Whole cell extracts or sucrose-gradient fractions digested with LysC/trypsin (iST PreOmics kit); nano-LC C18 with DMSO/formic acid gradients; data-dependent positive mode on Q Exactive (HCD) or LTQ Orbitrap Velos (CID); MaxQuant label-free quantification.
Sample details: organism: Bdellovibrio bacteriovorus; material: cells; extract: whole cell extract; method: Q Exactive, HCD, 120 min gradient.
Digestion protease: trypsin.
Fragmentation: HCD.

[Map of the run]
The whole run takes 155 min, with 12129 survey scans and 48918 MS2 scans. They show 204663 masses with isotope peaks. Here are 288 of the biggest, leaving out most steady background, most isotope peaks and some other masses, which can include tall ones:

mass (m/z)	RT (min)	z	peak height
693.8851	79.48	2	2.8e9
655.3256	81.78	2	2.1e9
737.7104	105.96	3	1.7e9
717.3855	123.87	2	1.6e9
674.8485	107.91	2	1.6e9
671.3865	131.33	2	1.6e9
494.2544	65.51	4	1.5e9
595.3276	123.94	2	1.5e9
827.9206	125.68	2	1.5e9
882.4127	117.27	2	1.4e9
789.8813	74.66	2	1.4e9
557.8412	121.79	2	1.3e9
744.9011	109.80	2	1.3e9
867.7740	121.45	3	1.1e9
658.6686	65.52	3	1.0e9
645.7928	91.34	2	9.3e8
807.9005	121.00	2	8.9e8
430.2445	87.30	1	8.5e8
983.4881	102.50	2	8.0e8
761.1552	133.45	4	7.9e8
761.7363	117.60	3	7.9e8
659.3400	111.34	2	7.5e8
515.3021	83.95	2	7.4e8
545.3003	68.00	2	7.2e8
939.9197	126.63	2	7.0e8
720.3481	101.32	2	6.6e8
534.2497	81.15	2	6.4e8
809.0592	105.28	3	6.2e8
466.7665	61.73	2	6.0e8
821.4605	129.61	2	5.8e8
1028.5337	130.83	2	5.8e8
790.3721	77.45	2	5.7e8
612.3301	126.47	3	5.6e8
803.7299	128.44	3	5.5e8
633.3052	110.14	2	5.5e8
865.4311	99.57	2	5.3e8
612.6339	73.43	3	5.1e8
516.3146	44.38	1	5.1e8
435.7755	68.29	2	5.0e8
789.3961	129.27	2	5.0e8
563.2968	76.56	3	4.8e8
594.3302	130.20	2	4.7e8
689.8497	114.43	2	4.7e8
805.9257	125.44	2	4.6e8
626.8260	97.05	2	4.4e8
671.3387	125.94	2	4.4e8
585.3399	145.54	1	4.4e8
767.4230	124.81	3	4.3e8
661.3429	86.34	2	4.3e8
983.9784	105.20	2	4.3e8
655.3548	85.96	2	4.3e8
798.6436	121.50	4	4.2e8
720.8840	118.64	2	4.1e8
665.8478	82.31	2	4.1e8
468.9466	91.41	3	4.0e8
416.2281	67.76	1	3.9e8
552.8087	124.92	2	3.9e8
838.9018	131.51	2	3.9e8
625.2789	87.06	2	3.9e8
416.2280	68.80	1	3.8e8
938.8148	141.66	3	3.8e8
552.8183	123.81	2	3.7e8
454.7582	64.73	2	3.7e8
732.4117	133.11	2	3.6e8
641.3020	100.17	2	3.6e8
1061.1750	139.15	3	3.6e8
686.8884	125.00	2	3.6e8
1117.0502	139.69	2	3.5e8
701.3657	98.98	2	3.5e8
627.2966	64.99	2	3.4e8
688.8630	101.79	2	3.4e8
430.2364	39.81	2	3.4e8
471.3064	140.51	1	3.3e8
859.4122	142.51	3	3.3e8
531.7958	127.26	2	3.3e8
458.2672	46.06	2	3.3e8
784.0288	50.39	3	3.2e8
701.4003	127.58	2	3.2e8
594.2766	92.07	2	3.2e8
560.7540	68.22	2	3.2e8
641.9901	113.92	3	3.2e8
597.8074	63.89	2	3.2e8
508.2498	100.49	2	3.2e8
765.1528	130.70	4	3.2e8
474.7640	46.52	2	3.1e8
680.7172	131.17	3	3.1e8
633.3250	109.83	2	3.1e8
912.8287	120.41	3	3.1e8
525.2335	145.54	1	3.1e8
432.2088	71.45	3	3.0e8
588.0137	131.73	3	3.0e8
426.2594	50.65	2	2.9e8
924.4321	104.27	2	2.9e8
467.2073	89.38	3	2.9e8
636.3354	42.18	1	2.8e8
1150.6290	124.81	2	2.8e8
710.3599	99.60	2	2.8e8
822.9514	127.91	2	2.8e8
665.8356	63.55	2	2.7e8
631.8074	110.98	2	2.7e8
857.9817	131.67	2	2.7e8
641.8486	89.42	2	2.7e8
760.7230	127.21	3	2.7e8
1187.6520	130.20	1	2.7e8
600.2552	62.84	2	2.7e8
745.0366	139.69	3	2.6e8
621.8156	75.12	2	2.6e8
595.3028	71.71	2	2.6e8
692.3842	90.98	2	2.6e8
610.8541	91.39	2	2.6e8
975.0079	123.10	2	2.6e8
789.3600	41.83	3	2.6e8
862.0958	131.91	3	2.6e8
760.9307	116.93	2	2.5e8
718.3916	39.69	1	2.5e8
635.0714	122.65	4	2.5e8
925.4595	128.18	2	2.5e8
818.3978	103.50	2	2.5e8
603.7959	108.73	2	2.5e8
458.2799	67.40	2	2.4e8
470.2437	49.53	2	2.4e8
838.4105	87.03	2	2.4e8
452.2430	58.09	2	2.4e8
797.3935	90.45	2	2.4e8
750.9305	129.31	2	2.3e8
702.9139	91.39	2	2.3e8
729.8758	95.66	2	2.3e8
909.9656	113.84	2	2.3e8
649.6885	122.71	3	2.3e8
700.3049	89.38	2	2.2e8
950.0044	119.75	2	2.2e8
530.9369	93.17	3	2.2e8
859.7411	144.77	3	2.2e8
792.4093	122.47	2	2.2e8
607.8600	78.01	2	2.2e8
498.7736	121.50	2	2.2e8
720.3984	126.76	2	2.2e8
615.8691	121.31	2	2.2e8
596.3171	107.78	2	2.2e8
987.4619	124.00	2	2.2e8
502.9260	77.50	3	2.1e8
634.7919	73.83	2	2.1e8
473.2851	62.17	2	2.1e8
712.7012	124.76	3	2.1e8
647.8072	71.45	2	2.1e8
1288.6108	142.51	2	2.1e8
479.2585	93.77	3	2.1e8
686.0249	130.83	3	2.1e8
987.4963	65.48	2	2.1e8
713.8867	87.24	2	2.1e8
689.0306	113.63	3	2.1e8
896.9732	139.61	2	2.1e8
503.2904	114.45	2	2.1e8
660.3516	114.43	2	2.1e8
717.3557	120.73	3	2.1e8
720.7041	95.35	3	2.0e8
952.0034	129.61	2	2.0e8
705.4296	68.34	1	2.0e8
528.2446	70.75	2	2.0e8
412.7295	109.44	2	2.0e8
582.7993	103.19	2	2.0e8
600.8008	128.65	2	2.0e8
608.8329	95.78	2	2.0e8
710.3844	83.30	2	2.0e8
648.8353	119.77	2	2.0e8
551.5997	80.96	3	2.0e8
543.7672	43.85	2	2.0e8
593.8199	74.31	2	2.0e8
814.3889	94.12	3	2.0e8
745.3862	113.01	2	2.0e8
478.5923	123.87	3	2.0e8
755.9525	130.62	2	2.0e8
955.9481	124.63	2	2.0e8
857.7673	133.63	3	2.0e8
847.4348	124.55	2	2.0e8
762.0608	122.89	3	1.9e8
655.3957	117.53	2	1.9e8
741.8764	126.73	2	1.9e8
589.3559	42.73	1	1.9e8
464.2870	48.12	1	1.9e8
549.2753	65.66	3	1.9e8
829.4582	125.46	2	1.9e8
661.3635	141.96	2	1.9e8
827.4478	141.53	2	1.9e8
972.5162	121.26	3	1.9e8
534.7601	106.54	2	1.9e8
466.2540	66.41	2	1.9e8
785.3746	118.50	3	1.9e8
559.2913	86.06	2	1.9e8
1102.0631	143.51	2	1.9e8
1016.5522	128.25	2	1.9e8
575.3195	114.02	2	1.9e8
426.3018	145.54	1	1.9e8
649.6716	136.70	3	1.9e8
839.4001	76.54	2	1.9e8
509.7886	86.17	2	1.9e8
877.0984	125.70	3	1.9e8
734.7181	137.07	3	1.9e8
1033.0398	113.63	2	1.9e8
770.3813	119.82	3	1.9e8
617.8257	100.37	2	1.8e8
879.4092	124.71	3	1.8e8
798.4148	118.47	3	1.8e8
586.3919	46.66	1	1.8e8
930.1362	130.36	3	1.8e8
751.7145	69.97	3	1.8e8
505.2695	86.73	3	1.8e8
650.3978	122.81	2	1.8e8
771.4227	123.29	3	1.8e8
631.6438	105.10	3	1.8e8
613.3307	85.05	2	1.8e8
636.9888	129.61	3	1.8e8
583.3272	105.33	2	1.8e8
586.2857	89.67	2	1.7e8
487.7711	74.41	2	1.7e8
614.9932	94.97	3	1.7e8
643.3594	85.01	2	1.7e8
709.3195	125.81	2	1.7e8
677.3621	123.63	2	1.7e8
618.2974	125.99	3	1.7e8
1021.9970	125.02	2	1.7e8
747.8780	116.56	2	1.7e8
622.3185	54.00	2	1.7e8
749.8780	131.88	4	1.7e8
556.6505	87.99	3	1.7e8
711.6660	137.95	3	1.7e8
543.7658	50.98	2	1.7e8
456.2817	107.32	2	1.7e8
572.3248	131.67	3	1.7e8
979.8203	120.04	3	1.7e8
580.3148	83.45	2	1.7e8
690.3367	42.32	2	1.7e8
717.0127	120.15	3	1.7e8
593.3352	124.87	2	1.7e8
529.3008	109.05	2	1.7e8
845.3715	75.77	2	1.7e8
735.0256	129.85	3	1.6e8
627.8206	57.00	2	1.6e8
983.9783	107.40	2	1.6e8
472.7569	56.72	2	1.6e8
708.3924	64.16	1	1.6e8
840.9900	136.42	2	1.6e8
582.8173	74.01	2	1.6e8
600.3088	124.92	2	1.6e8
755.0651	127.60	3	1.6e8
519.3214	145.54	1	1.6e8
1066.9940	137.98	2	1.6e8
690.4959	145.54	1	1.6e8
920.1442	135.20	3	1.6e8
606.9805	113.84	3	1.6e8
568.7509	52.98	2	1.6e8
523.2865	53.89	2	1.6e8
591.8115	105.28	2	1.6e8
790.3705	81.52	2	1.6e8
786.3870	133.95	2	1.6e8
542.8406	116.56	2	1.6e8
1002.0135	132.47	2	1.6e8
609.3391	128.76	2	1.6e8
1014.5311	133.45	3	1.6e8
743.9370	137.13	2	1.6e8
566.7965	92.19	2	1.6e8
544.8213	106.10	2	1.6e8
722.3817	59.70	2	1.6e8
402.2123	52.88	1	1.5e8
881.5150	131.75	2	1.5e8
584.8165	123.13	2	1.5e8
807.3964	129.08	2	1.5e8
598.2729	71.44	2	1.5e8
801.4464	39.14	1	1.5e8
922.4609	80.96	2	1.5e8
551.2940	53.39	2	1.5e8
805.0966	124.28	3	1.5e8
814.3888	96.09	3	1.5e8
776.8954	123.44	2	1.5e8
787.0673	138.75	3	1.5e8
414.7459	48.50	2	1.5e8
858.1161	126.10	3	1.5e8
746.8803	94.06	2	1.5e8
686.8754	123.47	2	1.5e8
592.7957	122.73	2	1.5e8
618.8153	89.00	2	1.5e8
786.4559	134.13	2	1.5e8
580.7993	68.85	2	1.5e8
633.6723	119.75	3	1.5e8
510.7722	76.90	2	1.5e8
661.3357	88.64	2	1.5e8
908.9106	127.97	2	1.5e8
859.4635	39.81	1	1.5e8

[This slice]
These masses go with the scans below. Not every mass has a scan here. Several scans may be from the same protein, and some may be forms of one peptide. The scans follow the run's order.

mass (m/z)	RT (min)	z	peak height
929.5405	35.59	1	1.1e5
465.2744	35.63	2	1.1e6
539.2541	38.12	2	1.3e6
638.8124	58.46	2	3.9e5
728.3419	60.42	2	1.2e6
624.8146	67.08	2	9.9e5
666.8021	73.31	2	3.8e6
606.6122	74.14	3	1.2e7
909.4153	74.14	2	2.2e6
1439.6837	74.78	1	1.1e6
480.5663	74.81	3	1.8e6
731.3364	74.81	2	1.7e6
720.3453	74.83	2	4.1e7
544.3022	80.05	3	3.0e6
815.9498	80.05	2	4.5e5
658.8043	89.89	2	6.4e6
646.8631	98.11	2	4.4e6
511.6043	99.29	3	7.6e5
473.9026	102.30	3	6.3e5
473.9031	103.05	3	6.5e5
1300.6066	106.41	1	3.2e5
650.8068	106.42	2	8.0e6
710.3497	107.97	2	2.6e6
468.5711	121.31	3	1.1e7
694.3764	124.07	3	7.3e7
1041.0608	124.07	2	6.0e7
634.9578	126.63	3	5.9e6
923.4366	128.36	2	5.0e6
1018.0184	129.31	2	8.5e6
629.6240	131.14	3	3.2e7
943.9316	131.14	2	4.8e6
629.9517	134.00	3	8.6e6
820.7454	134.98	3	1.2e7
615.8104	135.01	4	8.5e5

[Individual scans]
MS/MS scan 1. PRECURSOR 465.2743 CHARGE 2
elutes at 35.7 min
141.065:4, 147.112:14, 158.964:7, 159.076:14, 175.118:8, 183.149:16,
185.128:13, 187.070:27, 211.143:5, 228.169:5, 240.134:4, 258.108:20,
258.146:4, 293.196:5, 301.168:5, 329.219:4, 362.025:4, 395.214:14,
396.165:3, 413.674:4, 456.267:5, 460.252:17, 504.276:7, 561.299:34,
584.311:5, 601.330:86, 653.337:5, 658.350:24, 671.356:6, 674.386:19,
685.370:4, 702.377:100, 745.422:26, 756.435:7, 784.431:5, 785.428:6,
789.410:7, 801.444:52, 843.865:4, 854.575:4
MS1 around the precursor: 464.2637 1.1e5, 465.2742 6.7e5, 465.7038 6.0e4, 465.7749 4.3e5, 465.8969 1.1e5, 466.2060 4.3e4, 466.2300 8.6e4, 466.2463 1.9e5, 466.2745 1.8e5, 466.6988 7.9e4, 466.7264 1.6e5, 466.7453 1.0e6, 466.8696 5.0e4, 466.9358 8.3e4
ID: KVTPISER
Assignment confidence: secure
Identified fragments: {"y1": 175.118, "y4": 504.276, "y5": 601.330, "y5²⁺": 301.168, "y6": 702.377, "y7": 801.444, "b2": 228.169, "b3": 329.219, "b2-NH3": 211.143, "precursor-H2O²⁺": 456.267}

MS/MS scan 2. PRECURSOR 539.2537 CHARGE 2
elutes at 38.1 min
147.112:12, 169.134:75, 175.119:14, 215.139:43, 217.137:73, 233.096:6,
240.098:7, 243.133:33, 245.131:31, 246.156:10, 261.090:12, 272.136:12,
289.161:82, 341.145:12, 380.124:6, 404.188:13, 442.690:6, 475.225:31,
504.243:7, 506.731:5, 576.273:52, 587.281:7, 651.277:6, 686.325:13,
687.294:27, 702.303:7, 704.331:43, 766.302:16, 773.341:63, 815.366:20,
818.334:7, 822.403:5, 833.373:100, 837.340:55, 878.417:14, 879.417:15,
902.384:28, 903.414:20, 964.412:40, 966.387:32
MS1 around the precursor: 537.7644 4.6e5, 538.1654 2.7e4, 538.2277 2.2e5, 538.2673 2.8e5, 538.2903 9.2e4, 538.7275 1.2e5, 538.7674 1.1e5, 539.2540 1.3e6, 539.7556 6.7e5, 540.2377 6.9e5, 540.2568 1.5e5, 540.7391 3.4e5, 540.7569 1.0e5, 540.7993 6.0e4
ID: IMEQTADNR
Assignment confidence: secure
Identified fragments: {"y1": 175.119, "y2": 289.161, "y3": 404.188, "y4": 475.225, "y5": 576.273, "y6": 704.331, "y7": 833.373, "y8": 964.412, "b2": 245.131, "y2-NH3": 272.136, "y6-H2O": 686.325, "y7-H2O": 815.366, "a2": 217.137, "internal ME-CO": 233.096, "internal ME": 261.090}

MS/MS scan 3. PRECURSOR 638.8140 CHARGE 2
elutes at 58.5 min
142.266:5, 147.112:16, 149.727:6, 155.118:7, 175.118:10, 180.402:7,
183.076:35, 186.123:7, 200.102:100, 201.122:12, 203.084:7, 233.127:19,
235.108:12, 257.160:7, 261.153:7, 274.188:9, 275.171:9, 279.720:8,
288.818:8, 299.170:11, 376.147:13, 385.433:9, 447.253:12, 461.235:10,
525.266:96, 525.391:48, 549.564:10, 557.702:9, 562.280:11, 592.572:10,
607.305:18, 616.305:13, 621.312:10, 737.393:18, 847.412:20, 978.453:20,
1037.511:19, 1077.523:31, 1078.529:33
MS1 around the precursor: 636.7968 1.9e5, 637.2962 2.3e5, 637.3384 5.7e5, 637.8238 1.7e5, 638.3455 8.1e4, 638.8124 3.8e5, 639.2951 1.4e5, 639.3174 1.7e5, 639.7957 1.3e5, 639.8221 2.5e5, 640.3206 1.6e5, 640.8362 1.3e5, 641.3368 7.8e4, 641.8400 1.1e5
ID: AQVMADVTGEQK
Assignment confidence: secure
Identified fragments: {"y1": 147.112, "y2": 275.171, "y4": 461.235, "y5": 562.280, "y8": 847.412, "y9": 978.453, "y10": 1077.523, "b2": 200.102, "b3": 299.170, "y2-H2O": 257.160, "b2-NH3": 183.076, "y10 13C": 1078.529}

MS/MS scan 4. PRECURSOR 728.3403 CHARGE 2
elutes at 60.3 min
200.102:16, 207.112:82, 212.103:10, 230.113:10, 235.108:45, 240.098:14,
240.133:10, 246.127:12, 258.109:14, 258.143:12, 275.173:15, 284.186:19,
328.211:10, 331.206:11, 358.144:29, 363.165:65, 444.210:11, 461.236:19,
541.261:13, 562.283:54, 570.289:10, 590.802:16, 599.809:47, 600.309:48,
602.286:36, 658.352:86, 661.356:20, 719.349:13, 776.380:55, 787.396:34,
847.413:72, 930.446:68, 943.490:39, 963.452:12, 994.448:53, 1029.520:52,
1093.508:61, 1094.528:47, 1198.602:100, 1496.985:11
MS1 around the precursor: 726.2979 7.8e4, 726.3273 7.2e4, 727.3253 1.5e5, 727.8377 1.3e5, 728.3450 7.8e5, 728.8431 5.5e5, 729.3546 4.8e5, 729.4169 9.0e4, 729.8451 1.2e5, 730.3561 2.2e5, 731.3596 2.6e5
Against scan 3, this peptide measures about 179.05 Da heavier. Shared peaks include that scan's y2, y4, y5 and y8.
ID: YAQVM(+15.99)ADVTGEQK
Assignment confidence: secure
Identified fragments: {"y2": 275.173, "y4": 461.236, "y5": 562.283, "y6": 661.356, "y7": 776.380, "y8": 847.413, "y9": 994.448, "y10": 1093.508, "b2": 235.108, "b3": 363.165, "y2-NH3": 258.143, "y4-NH3": 444.210, "y9-CH4SO": 930.446, "y10-CH4SO": 1029.520, "y11-H2O²⁺": 602.286, "a2": 207.112, "precursor-H2O²⁺": 719.349, "internal AQ": 200.102}
Likely interfering peptide: QEPGTGVEPTEVGR [z=2] - b2 258.109, y3 331.206, y6 658.352, y7 787.396, y9 943.490, y12 1198.602

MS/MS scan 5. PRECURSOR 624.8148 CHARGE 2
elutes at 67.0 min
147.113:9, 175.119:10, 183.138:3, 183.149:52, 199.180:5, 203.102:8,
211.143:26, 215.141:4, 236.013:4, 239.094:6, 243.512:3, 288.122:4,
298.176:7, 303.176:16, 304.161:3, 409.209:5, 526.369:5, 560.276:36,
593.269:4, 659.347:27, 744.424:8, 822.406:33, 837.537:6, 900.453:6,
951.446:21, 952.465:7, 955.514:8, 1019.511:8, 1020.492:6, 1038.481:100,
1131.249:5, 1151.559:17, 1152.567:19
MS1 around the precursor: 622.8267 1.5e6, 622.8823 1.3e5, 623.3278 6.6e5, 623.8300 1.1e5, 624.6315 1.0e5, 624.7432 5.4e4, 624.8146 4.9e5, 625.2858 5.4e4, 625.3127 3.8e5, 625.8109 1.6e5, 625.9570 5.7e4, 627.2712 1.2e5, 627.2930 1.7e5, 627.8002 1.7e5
ID: PLSEYVGAEQR
Assignment confidence: secure
Identified fragments: {"y1": 175.119, "y2": 303.176, "y5": 560.276, "y6": 659.347, "y7": 822.406, "y8": 951.446, "y9": 1038.481, "y10": 1151.559, "b2": 211.143, "b3": 298.176, "b4-H2O": 409.209, "a2": 183.149, "y10 13C": 1152.567}

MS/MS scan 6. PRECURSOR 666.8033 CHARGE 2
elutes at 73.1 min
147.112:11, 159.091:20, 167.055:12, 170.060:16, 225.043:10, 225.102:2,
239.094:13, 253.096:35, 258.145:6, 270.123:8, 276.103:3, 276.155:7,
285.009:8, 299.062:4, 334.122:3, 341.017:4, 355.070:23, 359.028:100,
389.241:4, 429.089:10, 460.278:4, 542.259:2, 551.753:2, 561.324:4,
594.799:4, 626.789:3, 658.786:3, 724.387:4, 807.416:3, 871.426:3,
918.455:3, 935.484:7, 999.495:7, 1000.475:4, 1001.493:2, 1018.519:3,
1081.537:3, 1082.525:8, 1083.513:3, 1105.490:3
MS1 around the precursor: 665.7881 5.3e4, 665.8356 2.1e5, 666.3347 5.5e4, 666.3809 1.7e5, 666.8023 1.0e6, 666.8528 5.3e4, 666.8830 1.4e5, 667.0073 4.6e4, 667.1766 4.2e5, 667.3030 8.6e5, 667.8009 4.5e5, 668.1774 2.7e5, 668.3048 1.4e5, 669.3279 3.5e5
ID: WM(+15.99)QM(+15.99)YTALEK
Assignment confidence: secure
Identified fragments: {"y1": 147.112, "y2": 276.155, "y3": 389.241, "y4": 460.278, "y5": 561.324, "y6": 724.387, "y7": 871.426, "y8": 999.495, "b2": 334.122, "y2-H2O": 258.145, "y8-CH4SO": 935.484, "y9-CH4SO": 1082.525, "b2-CH4SO": 270.123, "imm. W": 159.091}

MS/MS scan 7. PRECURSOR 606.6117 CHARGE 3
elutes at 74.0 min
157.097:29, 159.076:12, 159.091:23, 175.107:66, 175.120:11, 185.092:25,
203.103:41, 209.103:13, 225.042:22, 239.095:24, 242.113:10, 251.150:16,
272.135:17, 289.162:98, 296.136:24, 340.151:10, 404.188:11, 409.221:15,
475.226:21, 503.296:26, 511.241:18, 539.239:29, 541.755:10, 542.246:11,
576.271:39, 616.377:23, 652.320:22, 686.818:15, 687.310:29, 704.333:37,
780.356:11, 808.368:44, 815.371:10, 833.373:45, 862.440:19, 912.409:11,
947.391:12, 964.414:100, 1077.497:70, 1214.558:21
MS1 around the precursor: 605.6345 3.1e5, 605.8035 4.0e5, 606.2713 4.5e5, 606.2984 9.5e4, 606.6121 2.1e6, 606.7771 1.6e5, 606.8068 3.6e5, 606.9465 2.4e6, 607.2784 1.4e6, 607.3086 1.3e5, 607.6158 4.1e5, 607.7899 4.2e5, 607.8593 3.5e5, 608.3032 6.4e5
Compared with scan 2, the neutral mass is about 740.32 Da heavier. Shared peaks include scan 2's y1, y2, y3, y4, y5, y6, y7 and y8.
ID: TTGWSAHIMEQTADNR
Assignment confidence: secure
Identified fragments: {"y1": 175.120, "y2": 289.162, "y3": 404.188, "y4": 475.226, "y5": 576.271, "y6": 704.333, "y7": 833.373, "y8": 964.414, "y9": 1077.497, "y10": 1214.558, "y12²⁺": 686.818, "y14²⁺": 808.368, "b2": 203.103, "y2-NH3": 272.135, "y6-NH3": 687.310, "y7-H2O": 815.371, "y8-NH3": 947.391, "b2-H2O": 185.092, "b3-H2O": 242.113, "a2": 175.107, "internal TG": 159.076, "internal AH": 209.103, "internal HI": 251.150, "internal SAH": 296.136, "internal SAHI": 409.221, "imm. W": 159.091}

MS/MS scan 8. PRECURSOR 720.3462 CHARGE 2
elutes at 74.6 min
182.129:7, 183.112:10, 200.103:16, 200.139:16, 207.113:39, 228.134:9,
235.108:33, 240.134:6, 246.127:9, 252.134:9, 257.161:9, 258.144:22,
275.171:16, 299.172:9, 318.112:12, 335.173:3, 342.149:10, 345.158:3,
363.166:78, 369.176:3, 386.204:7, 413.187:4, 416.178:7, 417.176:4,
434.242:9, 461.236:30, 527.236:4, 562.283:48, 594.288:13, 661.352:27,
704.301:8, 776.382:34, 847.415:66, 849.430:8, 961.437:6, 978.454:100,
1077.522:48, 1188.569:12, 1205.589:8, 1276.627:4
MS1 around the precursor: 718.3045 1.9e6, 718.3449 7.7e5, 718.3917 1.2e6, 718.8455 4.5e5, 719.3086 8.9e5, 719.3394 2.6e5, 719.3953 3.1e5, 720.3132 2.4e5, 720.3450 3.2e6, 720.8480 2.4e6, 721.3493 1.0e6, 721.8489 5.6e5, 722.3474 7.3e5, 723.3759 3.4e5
Compared with scan 4, the neutral mass is about 15.99 Da lighter. The peaks in common include scan 4's b2, b3, y2, y4, y5, y6, y7 and y8. Shifted by that mass: scan 4's y9 to 978.454, y10 to 1077.522.
ID: YAQVMADVTGEQK
Assignment confidence: secure
Identified fragments: {"y2": 275.171, "y4": 461.236, "y5": 562.283, "y6": 661.352, "y7": 776.382, "y8": 847.415, "y9": 978.454, "y10": 1077.522, "y11": 1205.589, "y12": 1276.627, "b2": 235.108, "b3": 363.166, "y2-H2O": 257.161, "y2-NH3": 258.144, "y3-H2O": 386.204, "y11-H2O²⁺": 594.288, "b3-H2O": 345.158, "b9-H2O": 961.437, "a2": 207.113, "a3": 335.173, "internal AQ": 200.103, "internal QV-CO": 200.139, "internal QV": 228.134, "internal AQV": 299.172, "internal MAD": 318.112, "internal TGEQ": 416.178}

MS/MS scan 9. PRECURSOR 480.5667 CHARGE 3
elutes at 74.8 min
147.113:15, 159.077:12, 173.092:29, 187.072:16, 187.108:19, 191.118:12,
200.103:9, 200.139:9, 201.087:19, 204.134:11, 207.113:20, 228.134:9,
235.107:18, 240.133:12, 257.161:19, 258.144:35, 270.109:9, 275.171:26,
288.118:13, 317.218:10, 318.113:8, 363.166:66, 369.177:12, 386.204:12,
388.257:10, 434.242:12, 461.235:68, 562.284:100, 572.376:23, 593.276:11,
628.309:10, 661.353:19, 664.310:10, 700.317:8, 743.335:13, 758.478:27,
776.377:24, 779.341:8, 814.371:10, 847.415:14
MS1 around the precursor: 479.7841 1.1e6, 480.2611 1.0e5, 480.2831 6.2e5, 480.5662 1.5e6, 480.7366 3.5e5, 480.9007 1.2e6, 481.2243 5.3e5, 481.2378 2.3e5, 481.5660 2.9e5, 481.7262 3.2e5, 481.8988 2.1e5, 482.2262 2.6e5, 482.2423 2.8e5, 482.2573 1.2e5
The same neutral mass as scan 8, in a different charge state and at about the same time. Recurring here: scan 8's b2, b3, y2, y4, y5, y6, y7 and y8.
ID: YAQVMADVTGEQK
Assignment confidence: secure
Identified fragments: {"y1": 147.113, "y2": 275.171, "y4": 461.235, "y5": 562.284, "y6": 661.353, "y7": 776.377, "y8": 847.415, "b2": 235.107, "b3": 363.166, "b5": 593.276, "b6": 664.310, "b7": 779.341, "y2-H2O": 257.161, "y2-NH3": 258.144, "y3-H2O": 386.204, "a2": 207.113, "internal TG": 159.077, "internal AD": 187.072, "internal AQ": 200.103, "internal QV-CO": 200.139, "internal QV": 228.134, "internal MAD": 318.113}
Likely interfering peptide: AESVALALGK [z=2] - b2 201.087, y2 204.134, b3 288.118, y3 317.218, y4 388.257, y6 572.376, y8 758.478

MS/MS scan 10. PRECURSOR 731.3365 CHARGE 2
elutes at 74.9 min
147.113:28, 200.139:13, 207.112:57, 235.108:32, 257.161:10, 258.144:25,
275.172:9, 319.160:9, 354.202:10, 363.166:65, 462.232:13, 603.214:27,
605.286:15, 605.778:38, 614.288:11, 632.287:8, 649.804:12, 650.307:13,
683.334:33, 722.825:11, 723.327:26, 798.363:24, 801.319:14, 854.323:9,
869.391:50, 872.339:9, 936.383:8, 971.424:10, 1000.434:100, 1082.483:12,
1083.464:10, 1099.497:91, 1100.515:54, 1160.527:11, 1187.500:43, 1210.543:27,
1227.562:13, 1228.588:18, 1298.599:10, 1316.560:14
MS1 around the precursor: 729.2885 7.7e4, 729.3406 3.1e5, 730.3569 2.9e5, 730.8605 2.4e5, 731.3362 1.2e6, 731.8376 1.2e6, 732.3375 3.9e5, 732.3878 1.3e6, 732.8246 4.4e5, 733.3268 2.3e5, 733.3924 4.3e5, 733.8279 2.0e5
Relative to scan 9, the neutral mass is about 21.98 Da heavier. Recurring here: that scan's b2, b3, y1 and y2. Moved by the same mass: scan 9's y6 to 683.334, y7 to 798.363, y8 to 869.391.
ID: YAQVMADVTGEQK with a sodium ion in place of a proton (+21.982 Da); the site is not settled
Assignment confidence: probable
Identified fragments: {"y1": 147.113, "y2": 275.172, "y6": 683.334, "y7": 798.363, "y8": 869.391, "y9": 1000.434, "y10": 1099.497, "y11": 1227.562, "y11²⁺": 614.288, "y12": 1298.599, "y12²⁺": 649.804, "b2": 235.108, "b3": 363.166, "b4": 462.232, "b11": 1187.500, "y2-H2O": 257.161, "y2-NH3": 258.144, "y10-NH3": 1082.483, "y11-NH3": 1210.543, "y11-H2O²⁺": 605.286, "y11-NH3²⁺": 605.778, "a2": 207.112, "precursor-NH3²⁺": 722.825, "y12²⁺ 13C": 650.307}

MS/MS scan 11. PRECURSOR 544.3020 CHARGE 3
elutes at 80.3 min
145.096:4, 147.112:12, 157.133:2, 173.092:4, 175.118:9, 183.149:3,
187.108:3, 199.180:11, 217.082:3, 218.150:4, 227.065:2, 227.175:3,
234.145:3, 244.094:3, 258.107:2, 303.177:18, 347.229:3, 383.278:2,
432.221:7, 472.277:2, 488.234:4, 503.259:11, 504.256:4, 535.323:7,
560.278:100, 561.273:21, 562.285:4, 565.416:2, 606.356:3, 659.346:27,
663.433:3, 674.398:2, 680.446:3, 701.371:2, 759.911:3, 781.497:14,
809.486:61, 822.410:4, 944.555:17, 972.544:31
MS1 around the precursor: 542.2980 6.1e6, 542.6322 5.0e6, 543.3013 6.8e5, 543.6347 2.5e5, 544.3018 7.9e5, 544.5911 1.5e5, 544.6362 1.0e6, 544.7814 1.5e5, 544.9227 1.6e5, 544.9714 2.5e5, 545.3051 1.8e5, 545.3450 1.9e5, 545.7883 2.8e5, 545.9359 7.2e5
Compared with scan 5, this peptide measures about 382.27 Da heavier. Shared peaks include scan 5's y1, y2, y5, y6 and y7. Moved by the same mass: scan 5's b3 to 680.446 (b6 here).
ID: IIRPLSEYVGAEQR
Assignment confidence: secure
Identified fragments: {"y1": 175.118, "y2": 303.177, "y3": 432.221, "y4": 503.259, "y5": 560.278, "y6": 659.346, "y7": 822.410, "b2": 227.175, "b3": 383.278, "b6": 680.446, "b7": 809.486, "b8": 972.544, "a2": 199.180, "a8": 944.555, "internal SE": 217.082, "internal EQ": 258.107}

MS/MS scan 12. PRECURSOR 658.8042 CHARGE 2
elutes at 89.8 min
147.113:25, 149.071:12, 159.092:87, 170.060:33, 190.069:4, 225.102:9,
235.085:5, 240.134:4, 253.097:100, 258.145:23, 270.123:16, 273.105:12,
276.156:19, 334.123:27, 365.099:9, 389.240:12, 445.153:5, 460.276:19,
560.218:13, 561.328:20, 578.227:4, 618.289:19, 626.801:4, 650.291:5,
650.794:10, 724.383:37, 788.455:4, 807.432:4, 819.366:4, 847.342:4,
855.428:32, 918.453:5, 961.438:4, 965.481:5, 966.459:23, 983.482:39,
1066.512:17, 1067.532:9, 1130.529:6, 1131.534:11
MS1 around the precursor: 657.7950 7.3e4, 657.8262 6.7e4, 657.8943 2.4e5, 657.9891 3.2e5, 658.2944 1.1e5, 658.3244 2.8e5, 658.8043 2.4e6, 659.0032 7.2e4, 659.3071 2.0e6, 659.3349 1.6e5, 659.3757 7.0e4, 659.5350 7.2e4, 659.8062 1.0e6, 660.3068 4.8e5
Relative to scan 6, this peptide measures about 16.00 Da lighter. The peaks in common include scan 6's b2, y1, y2, y3, y4, y5 and y6. Shifted by that mass: that scan's y7 to 855.428, y8 to 983.482.
ID: WM(+15.99)QMYTALEK
Assignment confidence: secure
Identified fragments: {"y1": 147.113, "y2": 276.156, "y3": 389.240, "y4": 460.276, "y5": 561.328, "y6": 724.383, "y7": 855.428, "y8": 983.482, "y9": 1130.529, "b2": 334.123, "y2-H2O": 258.145, "y8-H2O": 965.481, "y8-NH3": 966.459, "b2-CH4SO": 270.123, "b3-NH3": 445.153, "precursor-CH4SO²⁺": 626.801, "precursor-NH3²⁺": 650.291, "imm. W": 159.092}

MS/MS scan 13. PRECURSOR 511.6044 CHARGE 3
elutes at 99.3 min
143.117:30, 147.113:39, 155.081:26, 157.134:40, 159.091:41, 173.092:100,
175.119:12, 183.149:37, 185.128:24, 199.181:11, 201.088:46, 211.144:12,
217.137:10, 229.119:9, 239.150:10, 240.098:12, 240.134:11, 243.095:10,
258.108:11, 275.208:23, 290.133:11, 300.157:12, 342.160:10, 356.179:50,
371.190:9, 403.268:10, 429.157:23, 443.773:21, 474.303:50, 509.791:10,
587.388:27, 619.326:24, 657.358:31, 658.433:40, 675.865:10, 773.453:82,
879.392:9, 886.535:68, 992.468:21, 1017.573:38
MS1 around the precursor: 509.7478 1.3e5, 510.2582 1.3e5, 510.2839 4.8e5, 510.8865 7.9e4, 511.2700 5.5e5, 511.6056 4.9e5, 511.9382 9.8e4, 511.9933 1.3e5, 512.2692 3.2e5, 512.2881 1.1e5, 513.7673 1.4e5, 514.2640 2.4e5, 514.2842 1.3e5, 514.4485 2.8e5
ID: AEQWMLDALAQKK at M+1
Assignment confidence: favoured
Could also be: AEQWMIDALAQKK at M+1 (outside chance)
The I/L forms fit the peaks equally well.
Identified fragments for the first candidate: {"y1": 147.113, "y2": 275.208, "y3": 403.268, "y4": 474.303, "y5": 587.388, "y6": 658.433, "y7": 773.453, "y8": 886.535, "y8²⁺": 443.773, "y9": 1017.573, "b2": 201.088, "y11-H2O²⁺": 657.358, "a2": 173.092, "internal AL-CO": 157.134, "internal AL": 185.128, "internal LD": 229.119, "internal EQ-H2O": 240.098, "internal EQ": 258.108, "internal LDA": 300.157, "internal DALA": 371.190, "imm. W": 159.091}

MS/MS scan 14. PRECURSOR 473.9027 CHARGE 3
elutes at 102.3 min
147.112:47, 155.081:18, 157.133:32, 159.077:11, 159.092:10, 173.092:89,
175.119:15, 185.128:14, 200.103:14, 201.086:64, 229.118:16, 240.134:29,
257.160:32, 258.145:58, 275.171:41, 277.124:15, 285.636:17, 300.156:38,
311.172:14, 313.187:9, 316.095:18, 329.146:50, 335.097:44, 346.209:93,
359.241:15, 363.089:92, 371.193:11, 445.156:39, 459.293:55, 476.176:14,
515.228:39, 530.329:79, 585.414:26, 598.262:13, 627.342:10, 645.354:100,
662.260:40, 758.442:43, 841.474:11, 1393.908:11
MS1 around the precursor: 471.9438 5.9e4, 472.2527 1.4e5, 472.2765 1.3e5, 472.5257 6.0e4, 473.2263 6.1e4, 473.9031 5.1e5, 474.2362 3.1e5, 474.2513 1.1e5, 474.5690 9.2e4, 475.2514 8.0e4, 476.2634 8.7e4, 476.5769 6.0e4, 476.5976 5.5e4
ID: AEQWM(+15.99)LDALAQK
Assignment confidence: uncertain
Could also be: AEQWM(+15.99)IDALAQK (uncertain)
The I/L forms fit the peaks equally well.
Identified fragments for the first candidate: {"y1": 147.112, "y2": 275.171, "y3": 346.209, "y4": 459.293, "y5": 530.329, "y6": 645.354, "y7": 758.442, "b2": 201.086, "b3": 329.146, "b4": 515.228, "b5": 662.260, "y2-H2O": 257.160, "y2-NH3": 258.145, "y6-H2O": 627.342, "y8-CH4SO": 841.474, "b5-CH4SO": 598.262, "a2": 173.092, "internal AL-CO": 157.133, "internal AL": 185.128, "internal AQ": 200.103, "internal LD": 229.118, "internal LDA": 300.156, "internal LAQ": 313.187, "internal DALA": 371.193, "imm. W": 159.092}

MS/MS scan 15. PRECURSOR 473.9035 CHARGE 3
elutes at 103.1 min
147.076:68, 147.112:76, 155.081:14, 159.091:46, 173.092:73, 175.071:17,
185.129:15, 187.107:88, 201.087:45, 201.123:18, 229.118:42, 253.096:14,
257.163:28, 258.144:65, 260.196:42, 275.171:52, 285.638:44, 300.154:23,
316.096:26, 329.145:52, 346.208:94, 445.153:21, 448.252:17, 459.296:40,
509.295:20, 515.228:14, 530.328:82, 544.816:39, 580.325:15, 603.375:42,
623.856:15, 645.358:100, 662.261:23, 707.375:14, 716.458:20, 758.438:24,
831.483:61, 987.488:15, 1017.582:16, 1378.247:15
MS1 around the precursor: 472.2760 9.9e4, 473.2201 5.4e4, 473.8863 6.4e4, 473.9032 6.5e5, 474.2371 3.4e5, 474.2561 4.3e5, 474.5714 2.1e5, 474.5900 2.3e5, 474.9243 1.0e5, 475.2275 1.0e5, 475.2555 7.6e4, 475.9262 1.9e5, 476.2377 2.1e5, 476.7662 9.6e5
ID: AEQWM(+15.99)LDALAQK
Assignment confidence: uncertain
Could also be: AEQWM(+15.99)IDALAQK (uncertain)
The I/L forms fit the peaks equally well.
Identified fragments for the first candidate: {"y1": 147.112, "y2": 275.171, "y3": 346.208, "y4": 459.296, "y5": 530.328, "y6": 645.358, "y7": 758.438, "b2": 201.087, "b3": 329.145, "b4": 515.228, "b5": 662.261, "y2-H2O": 257.163, "y2-NH3": 258.144, "a2": 173.092, "internal AL": 185.129, "internal LD-CO": 201.123, "internal LD": 229.118, "internal LDA": 300.154, "imm. W": 159.091}

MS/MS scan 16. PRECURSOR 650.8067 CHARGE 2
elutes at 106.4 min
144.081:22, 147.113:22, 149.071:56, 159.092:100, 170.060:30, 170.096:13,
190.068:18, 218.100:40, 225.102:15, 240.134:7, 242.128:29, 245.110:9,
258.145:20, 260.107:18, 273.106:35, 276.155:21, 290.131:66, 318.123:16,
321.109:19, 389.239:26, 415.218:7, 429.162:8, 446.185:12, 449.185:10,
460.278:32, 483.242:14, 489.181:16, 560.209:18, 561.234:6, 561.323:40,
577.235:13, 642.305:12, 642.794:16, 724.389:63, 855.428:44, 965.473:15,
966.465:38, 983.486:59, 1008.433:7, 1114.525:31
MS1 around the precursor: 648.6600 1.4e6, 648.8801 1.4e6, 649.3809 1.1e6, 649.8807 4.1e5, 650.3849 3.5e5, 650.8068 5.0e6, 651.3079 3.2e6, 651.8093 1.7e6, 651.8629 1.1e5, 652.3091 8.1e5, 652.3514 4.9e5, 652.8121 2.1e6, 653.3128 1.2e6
Against scan 12, the neutral mass is about 16.00 Da lighter. Shared peaks include scan 12's y1, y2, y3, y4, y5, y6, y7 and y8. Shifted by that mass: scan 12's y9 to 1114.525.
ID: WMQMYTALEK
Assignment confidence: secure
Identified fragments: {"y1": 147.113, "y2": 276.155, "y3": 389.239, "y4": 460.278, "y5": 561.323, "y6": 724.389, "y7": 855.428, "y8": 983.486, "y9": 1114.525, "b3": 446.185, "y2-H2O": 258.145, "y8-H2O": 965.473, "y8-NH3": 966.465, "y8-H2O²⁺": 483.242, "b3-NH3": 429.162, "b8-NH3": 1008.433, "a2": 290.131, "internal MQ": 260.107, "internal TALE": 415.218, "imm. W": 159.092}

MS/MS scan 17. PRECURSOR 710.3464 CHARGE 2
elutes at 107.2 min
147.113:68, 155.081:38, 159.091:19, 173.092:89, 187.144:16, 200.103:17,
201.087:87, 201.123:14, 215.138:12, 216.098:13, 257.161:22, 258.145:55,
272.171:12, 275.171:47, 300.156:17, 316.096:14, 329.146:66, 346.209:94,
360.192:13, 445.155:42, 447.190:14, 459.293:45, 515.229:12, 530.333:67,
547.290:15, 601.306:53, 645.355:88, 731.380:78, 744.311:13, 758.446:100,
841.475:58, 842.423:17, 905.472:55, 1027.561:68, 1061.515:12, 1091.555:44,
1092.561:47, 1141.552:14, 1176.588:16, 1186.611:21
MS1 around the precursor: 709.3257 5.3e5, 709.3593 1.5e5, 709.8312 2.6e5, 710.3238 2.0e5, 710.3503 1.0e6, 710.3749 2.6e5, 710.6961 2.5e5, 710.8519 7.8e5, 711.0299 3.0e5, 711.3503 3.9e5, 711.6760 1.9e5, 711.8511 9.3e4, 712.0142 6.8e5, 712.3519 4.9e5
ID: AEQWM(+15.99)LDALAQK
Assignment confidence: uncertain
Could also be: AEQWM(+15.99)IDALAQK (uncertain)
The I/L forms fit the peaks equally well.
Identified fragments for the first candidate: {"y1": 147.113, "y2": 275.171, "y3": 346.209, "y4": 459.293, "y5": 530.333, "y6": 645.355, "y7": 758.446, "y8": 905.472, "y9": 1091.555, "b2": 201.087, "b3": 329.146, "b4": 515.229, "y2-H2O": 257.161, "y2-NH3": 258.145, "y8-CH4SO": 841.475, "y9-CH4SO": 1027.561, "y10-H2O²⁺": 601.306, "a2": 173.092, "internal AQ": 200.103, "internal LDA": 300.156, "internal M(+15.99)LDA": 447.190, "imm. W": 159.091, "y9 13C": 1092.561}

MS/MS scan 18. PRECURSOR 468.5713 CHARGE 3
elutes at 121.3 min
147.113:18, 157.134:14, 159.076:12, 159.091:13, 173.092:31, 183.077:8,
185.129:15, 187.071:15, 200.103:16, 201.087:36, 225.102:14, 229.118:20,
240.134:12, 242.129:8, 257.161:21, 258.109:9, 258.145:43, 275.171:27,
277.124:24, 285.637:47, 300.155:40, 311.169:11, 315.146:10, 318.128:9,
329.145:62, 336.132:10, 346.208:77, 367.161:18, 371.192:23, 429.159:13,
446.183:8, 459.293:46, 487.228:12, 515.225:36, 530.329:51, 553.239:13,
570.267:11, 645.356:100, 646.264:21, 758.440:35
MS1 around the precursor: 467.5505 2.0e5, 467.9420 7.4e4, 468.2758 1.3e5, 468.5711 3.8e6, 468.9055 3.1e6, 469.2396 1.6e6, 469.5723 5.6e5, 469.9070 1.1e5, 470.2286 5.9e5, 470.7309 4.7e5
ID: AEQWMLDALAQK
Assignment confidence: uncertain
Could also be: AEQWMIDALAQK (uncertain)
The I/L forms fit the peaks equally well.
Identified fragments for the first candidate: {"y1": 147.113, "y2": 275.171, "y3": 346.208, "y4": 459.293, "y5": 530.329, "y6": 645.356, "y7": 758.440, "b2": 201.087, "b3": 329.145, "b4": 515.225, "b5": 646.264, "y2-H2O": 257.161, "y2-NH3": 258.145, "b2-H2O": 183.077, "a2": 173.092, "a4": 487.228, "internal AL-CO": 157.134, "internal DA-CO": 159.076, "internal AL": 185.129, "internal DA": 187.071, "internal AQ": 200.103, "internal LD": 229.118, "internal EQ": 258.109, "internal LDA": 300.155, "internal QW": 315.146, "internal WM": 318.128, "internal DALA": 371.192, "internal QWM": 446.183, "imm. W": 159.091}

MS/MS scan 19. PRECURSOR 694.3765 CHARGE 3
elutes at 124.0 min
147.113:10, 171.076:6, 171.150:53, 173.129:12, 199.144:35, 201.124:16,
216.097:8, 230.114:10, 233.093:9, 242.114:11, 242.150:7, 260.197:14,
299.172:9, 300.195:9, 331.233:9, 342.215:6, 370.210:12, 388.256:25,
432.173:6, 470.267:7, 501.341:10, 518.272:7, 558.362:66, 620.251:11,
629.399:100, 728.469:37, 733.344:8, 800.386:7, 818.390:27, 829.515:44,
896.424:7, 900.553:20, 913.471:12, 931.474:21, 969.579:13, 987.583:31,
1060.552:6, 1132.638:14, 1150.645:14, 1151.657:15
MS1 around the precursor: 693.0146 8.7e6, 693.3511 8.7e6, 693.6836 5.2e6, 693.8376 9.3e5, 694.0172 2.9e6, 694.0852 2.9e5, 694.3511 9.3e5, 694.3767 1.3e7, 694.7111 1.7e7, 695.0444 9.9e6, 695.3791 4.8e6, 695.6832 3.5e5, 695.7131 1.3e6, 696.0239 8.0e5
ID: VVTSTQSDIYSATVAGIGALK
Assignment confidence: uncertain
Could also be: VVTSTQSDLYSATVAGIGALK (uncertain)
The I/L forms fit the peaks equally well.
Identified fragments for the first candidate: {"y1": 147.113, "y2": 260.197, "y3": 331.233, "y4": 388.256, "y5": 501.341, "y6": 558.362, "y7": 629.399, "y8": 728.469, "y9": 829.515, "y10": 900.553, "y11": 987.583, "y12": 1150.645, "b2": 199.144, "b3": 300.195, "b8": 818.390, "b9": 931.474, "y11-H2O": 969.579, "y12-H2O": 1132.638, "b8-H2O": 800.386, "b9-H2O": 913.471, "a2": 171.150, "internal VT-CO": 173.129, "internal VT": 201.124, "internal QS": 216.097, "internal TQ": 230.114, "internal AGI": 242.150, "internal AGIG": 299.172, "internal TQSD": 432.173, "y12 13C": 1151.657}

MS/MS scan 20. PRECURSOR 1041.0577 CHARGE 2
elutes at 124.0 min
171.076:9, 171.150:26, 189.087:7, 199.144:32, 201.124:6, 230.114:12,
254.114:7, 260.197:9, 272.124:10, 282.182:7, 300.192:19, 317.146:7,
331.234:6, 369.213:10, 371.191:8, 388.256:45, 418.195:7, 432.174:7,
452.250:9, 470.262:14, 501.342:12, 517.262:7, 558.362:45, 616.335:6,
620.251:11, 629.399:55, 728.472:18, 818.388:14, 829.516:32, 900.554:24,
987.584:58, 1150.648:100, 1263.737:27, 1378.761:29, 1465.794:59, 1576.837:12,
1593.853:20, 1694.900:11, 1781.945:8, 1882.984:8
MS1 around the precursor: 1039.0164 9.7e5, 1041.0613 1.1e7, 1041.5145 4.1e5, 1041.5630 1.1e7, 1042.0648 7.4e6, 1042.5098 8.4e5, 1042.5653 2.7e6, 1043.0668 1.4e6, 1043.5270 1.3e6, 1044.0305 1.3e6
ID: VVTSTQSDIYSATVAGIGALK
Assignment confidence: uncertain
Could also be: VVTSTQSDLYSATVAGIGALK (uncertain)
The I/L forms fit the peaks equally well.
Identified fragments for the first candidate: {"y2": 260.197, "y3": 331.234, "y4": 388.256, "y5": 501.342, "y6": 558.362, "y7": 629.399, "y8": 728.472, "y9": 829.516, "y10": 900.554, "y11": 987.584, "y12": 1150.648, "y13": 1263.737, "y14": 1378.761, "y15": 1465.794, "y16": 1593.853, "y17": 1694.900, "y18": 1781.945, "y19": 1882.984, "b2": 199.144, "b3": 300.192, "b6": 616.335, "b8": 818.388, "y16-NH3": 1576.837, "b3-H2O": 282.182, "b4-H2O": 369.213, "b5-H2O": 470.262, "a2": 171.150, "internal TS-H2O": 171.076, "internal TS": 189.087, "internal VT": 201.124, "internal TQ": 230.114, "internal STQ": 317.146, "internal TSTQ": 418.195, "internal TQSD": 432.174}

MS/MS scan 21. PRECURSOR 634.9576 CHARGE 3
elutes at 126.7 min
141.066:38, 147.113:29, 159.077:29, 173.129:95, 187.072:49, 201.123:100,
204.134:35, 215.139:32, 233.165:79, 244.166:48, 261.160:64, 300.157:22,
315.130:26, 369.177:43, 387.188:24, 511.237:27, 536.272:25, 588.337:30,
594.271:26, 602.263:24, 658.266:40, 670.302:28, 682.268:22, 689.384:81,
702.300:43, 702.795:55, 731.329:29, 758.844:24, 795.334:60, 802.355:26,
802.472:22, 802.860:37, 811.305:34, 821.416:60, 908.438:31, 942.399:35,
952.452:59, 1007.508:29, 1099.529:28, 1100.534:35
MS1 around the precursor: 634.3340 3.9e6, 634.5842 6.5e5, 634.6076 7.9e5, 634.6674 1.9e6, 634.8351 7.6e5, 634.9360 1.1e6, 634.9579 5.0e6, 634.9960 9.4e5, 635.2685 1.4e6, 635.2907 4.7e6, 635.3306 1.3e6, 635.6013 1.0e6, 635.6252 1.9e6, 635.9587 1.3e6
ID: ADLSIAENFFHM(+15.99)C(+57.02)FGK
Assignment confidence: secure
Identified fragments: {"y1": 147.113, "y2": 204.134, "y4": 511.237, "y5": 658.266, "y6": 795.334, "y7": 942.399, "y9²⁺": 602.263, "y11²⁺": 702.300, "y12²⁺": 758.844, "y13²⁺": 802.355, "b2": 187.072, "b3": 300.157, "b4": 387.188, "y5-CH4SO": 594.271, "y6-CH4SO": 731.329, "y11-CH4SO²⁺": 670.302, "b4-H2O": 369.177, "a2": 159.077, "internal AEN": 315.130, "y13²⁺ 13C": 802.860}
Likely interfering peptide: VALDHGVEMFITSLGSPK [z=3] - y2 244.166, y6 588.337, y7 689.384, y8 802.472, b8 821.416, b9 952.452, b10 1099.529

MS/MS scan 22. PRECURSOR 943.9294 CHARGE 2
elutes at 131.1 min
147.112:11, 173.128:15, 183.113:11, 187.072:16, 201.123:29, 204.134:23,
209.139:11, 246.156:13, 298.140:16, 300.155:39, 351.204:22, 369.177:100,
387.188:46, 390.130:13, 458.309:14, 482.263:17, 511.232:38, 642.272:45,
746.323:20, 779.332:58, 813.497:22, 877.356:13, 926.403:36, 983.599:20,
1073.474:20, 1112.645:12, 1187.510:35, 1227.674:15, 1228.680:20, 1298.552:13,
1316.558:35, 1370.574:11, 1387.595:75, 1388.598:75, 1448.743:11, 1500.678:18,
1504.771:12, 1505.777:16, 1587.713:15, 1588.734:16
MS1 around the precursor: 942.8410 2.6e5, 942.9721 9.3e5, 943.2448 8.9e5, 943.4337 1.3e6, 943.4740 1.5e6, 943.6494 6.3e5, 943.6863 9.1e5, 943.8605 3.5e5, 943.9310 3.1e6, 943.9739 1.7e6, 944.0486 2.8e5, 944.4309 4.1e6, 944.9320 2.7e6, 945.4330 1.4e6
Relative to scan 21, the neutral mass is about 16.01 Da lighter. The peaks in common include that scan's b2, b3, b4, y1, y2 and y4. Shifted by that mass: that scan's y5 to 642.272, y6 to 779.332, y7 to 926.403.
ID: ADLSIAENFFHMC(+57.02)FGK
Assignment confidence: secure
Identified fragments: {"y1": 147.112, "y2": 204.134, "y3": 351.204, "y4": 511.232, "y5": 642.272, "y6": 779.332, "y7": 926.403, "y8": 1073.474, "y9": 1187.510, "y10": 1316.558, "y11": 1387.595, "y12": 1500.678, "y13": 1587.713, "b2": 187.072, "b3": 300.155, "b4": 387.188, "y10-H2O": 1298.552, "y11-NH3": 1370.574, "b4-H2O": 369.177, "b5-H2O": 482.263, "internal LS-CO": 173.128, "internal LS-H2O": 183.113, "internal LS": 201.123, "y11 13C": 1388.598}
Likely interfering peptide: FSFGGYDEGIQNILVAR [z=2] - y2 246.156, y4 458.309, y7 813.497, y9 983.599, y10 1112.645, y11 1227.674, y14 1504.771

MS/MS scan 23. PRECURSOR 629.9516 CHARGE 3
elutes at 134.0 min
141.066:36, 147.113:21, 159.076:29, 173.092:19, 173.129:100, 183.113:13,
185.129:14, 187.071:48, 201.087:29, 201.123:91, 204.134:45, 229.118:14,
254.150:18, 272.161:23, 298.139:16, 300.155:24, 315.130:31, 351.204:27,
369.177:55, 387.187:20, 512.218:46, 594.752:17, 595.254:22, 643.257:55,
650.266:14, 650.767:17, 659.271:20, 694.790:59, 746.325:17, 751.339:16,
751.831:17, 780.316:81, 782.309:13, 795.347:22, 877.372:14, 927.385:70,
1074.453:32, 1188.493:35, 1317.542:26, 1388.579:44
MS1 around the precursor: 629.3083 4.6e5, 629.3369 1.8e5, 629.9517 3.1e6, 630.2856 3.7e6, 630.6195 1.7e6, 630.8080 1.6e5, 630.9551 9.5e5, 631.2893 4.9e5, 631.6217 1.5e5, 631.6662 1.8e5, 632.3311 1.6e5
ID: unknown

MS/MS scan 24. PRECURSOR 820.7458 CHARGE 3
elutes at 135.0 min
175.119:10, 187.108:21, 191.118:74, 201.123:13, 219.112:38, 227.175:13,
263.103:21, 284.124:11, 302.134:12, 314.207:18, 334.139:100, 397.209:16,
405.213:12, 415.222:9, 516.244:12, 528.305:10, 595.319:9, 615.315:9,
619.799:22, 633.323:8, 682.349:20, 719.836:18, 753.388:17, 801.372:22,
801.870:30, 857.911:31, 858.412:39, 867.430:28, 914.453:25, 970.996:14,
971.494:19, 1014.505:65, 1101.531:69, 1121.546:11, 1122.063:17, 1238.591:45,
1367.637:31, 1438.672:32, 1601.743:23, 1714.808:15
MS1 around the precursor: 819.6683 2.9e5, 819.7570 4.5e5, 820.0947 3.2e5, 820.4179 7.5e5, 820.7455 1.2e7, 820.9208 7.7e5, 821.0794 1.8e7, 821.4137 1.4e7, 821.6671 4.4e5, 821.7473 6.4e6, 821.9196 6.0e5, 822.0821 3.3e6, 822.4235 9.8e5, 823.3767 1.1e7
ID: AFDVSLILYAEHSFNASTFTAR
Assignment confidence: secure
Identified fragments: {"y1": 175.119, "y5": 595.319, "y6": 682.349, "y7": 753.388, "y8": 867.430, "y9": 1014.505, "y10": 1101.531, "y11": 1238.591, "y11²⁺": 619.799, "y12": 1367.637, "y13": 1438.672, "y13²⁺": 719.836, "y14": 1601.743, "y14²⁺": 801.372, "y15": 1714.808, "y15²⁺": 857.911, "y16²⁺": 914.453, "y17²⁺": 970.996, "b2": 219.112, "b3": 334.139, "b6": 633.323, "b6-H2O": 615.315, "a2": 191.118, "internal VS": 187.108, "internal SL": 201.123, "internal LI": 227.175, "internal FD": 263.103, "internal DVS-H2O": 284.124, "internal DVS": 302.134, "internal SLI": 314.207, "y14²⁺ 13C": 801.870, "y15²⁺ 13C": 858.412, "y17²⁺ 13C": 971.494}

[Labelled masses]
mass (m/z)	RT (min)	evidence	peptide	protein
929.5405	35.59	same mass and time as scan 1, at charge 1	KVTPISER	cit
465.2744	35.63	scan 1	KVTPISER	cit
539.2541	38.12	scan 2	IMEQTADNR	cit
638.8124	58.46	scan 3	AQVMADVTGEQK	cit
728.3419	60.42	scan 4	YAQVM(+15.99)ADVTGEQK	cit
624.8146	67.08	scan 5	PLSEYVGAEQR	cit
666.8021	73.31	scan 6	WM(+15.99)QM(+15.99)YTALEK	cit
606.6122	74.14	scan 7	TTGWSAHIMEQTADNR	cit
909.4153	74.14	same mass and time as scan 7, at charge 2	TTGWSAHIMEQTADNR	cit
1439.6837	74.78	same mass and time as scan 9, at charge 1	YAQVMADVTGEQK	cit
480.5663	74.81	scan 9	YAQVMADVTGEQK	cit
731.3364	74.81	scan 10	YAQVMADVTGEQK and a sodium ion in place of a proton (+21.982 Da), position not fixed by the fragments	cit
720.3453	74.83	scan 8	YAQVMADVTGEQK	cit
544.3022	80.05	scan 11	IIRPLSEYVGAEQR	cit
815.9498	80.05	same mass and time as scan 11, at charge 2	IIRPLSEYVGAEQR	cit
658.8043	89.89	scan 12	WM(+15.99)QMYTALEK	cit
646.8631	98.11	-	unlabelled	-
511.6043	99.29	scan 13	AEQWMLDALAQKK at M+1 (I or L uncertain)	cit
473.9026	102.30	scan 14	AEQWM(+15.99)LDALAQK (I or L uncertain)	cit
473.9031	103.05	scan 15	AEQWM(+15.99)LDALAQK (I or L uncertain)	cit
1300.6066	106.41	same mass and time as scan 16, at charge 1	WMQMYTALEK	cit
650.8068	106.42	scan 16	WMQMYTALEK	cit
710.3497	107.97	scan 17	AEQWM(+15.99)LDALAQK (I or L uncertain)	cit
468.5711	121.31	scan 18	AEQWMLDALAQK (I or L uncertain)	cit
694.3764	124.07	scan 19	VVTSTQSDIYSATVAGIGALK (I or L uncertain)	cit
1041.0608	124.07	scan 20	VVTSTQSDIYSATVAGIGALK (I or L uncertain)	cit
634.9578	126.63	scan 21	ADLSIAENFFHM(+15.99)C(+57.02)FGK	cit
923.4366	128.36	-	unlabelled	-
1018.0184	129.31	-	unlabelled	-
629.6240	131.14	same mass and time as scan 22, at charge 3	ADLSIAENFFHMC(+57.02)FGK	cit
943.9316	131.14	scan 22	ADLSIAENFFHMC(+57.02)FGK	cit
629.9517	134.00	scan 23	unlabelled	-
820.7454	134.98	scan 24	AFDVSLILYAEHSFNASTFTAR	cit
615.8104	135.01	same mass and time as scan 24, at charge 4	AFDVSLILYAEHSFNASTFTAR	cit

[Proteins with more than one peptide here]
- Scans 1, 2, 3, 4, 5, 6, 7, 8, 9, 10, 11, 12, 13, 14, 15, 16, 17, 18, 19, 20, 21, 22 and 24: 13 peptides of Citrate synthase (cit, Q6MK98). These scans cover residues 164-179, 188-230, 254-266, 289-311 and 350-387 of its 388 residues.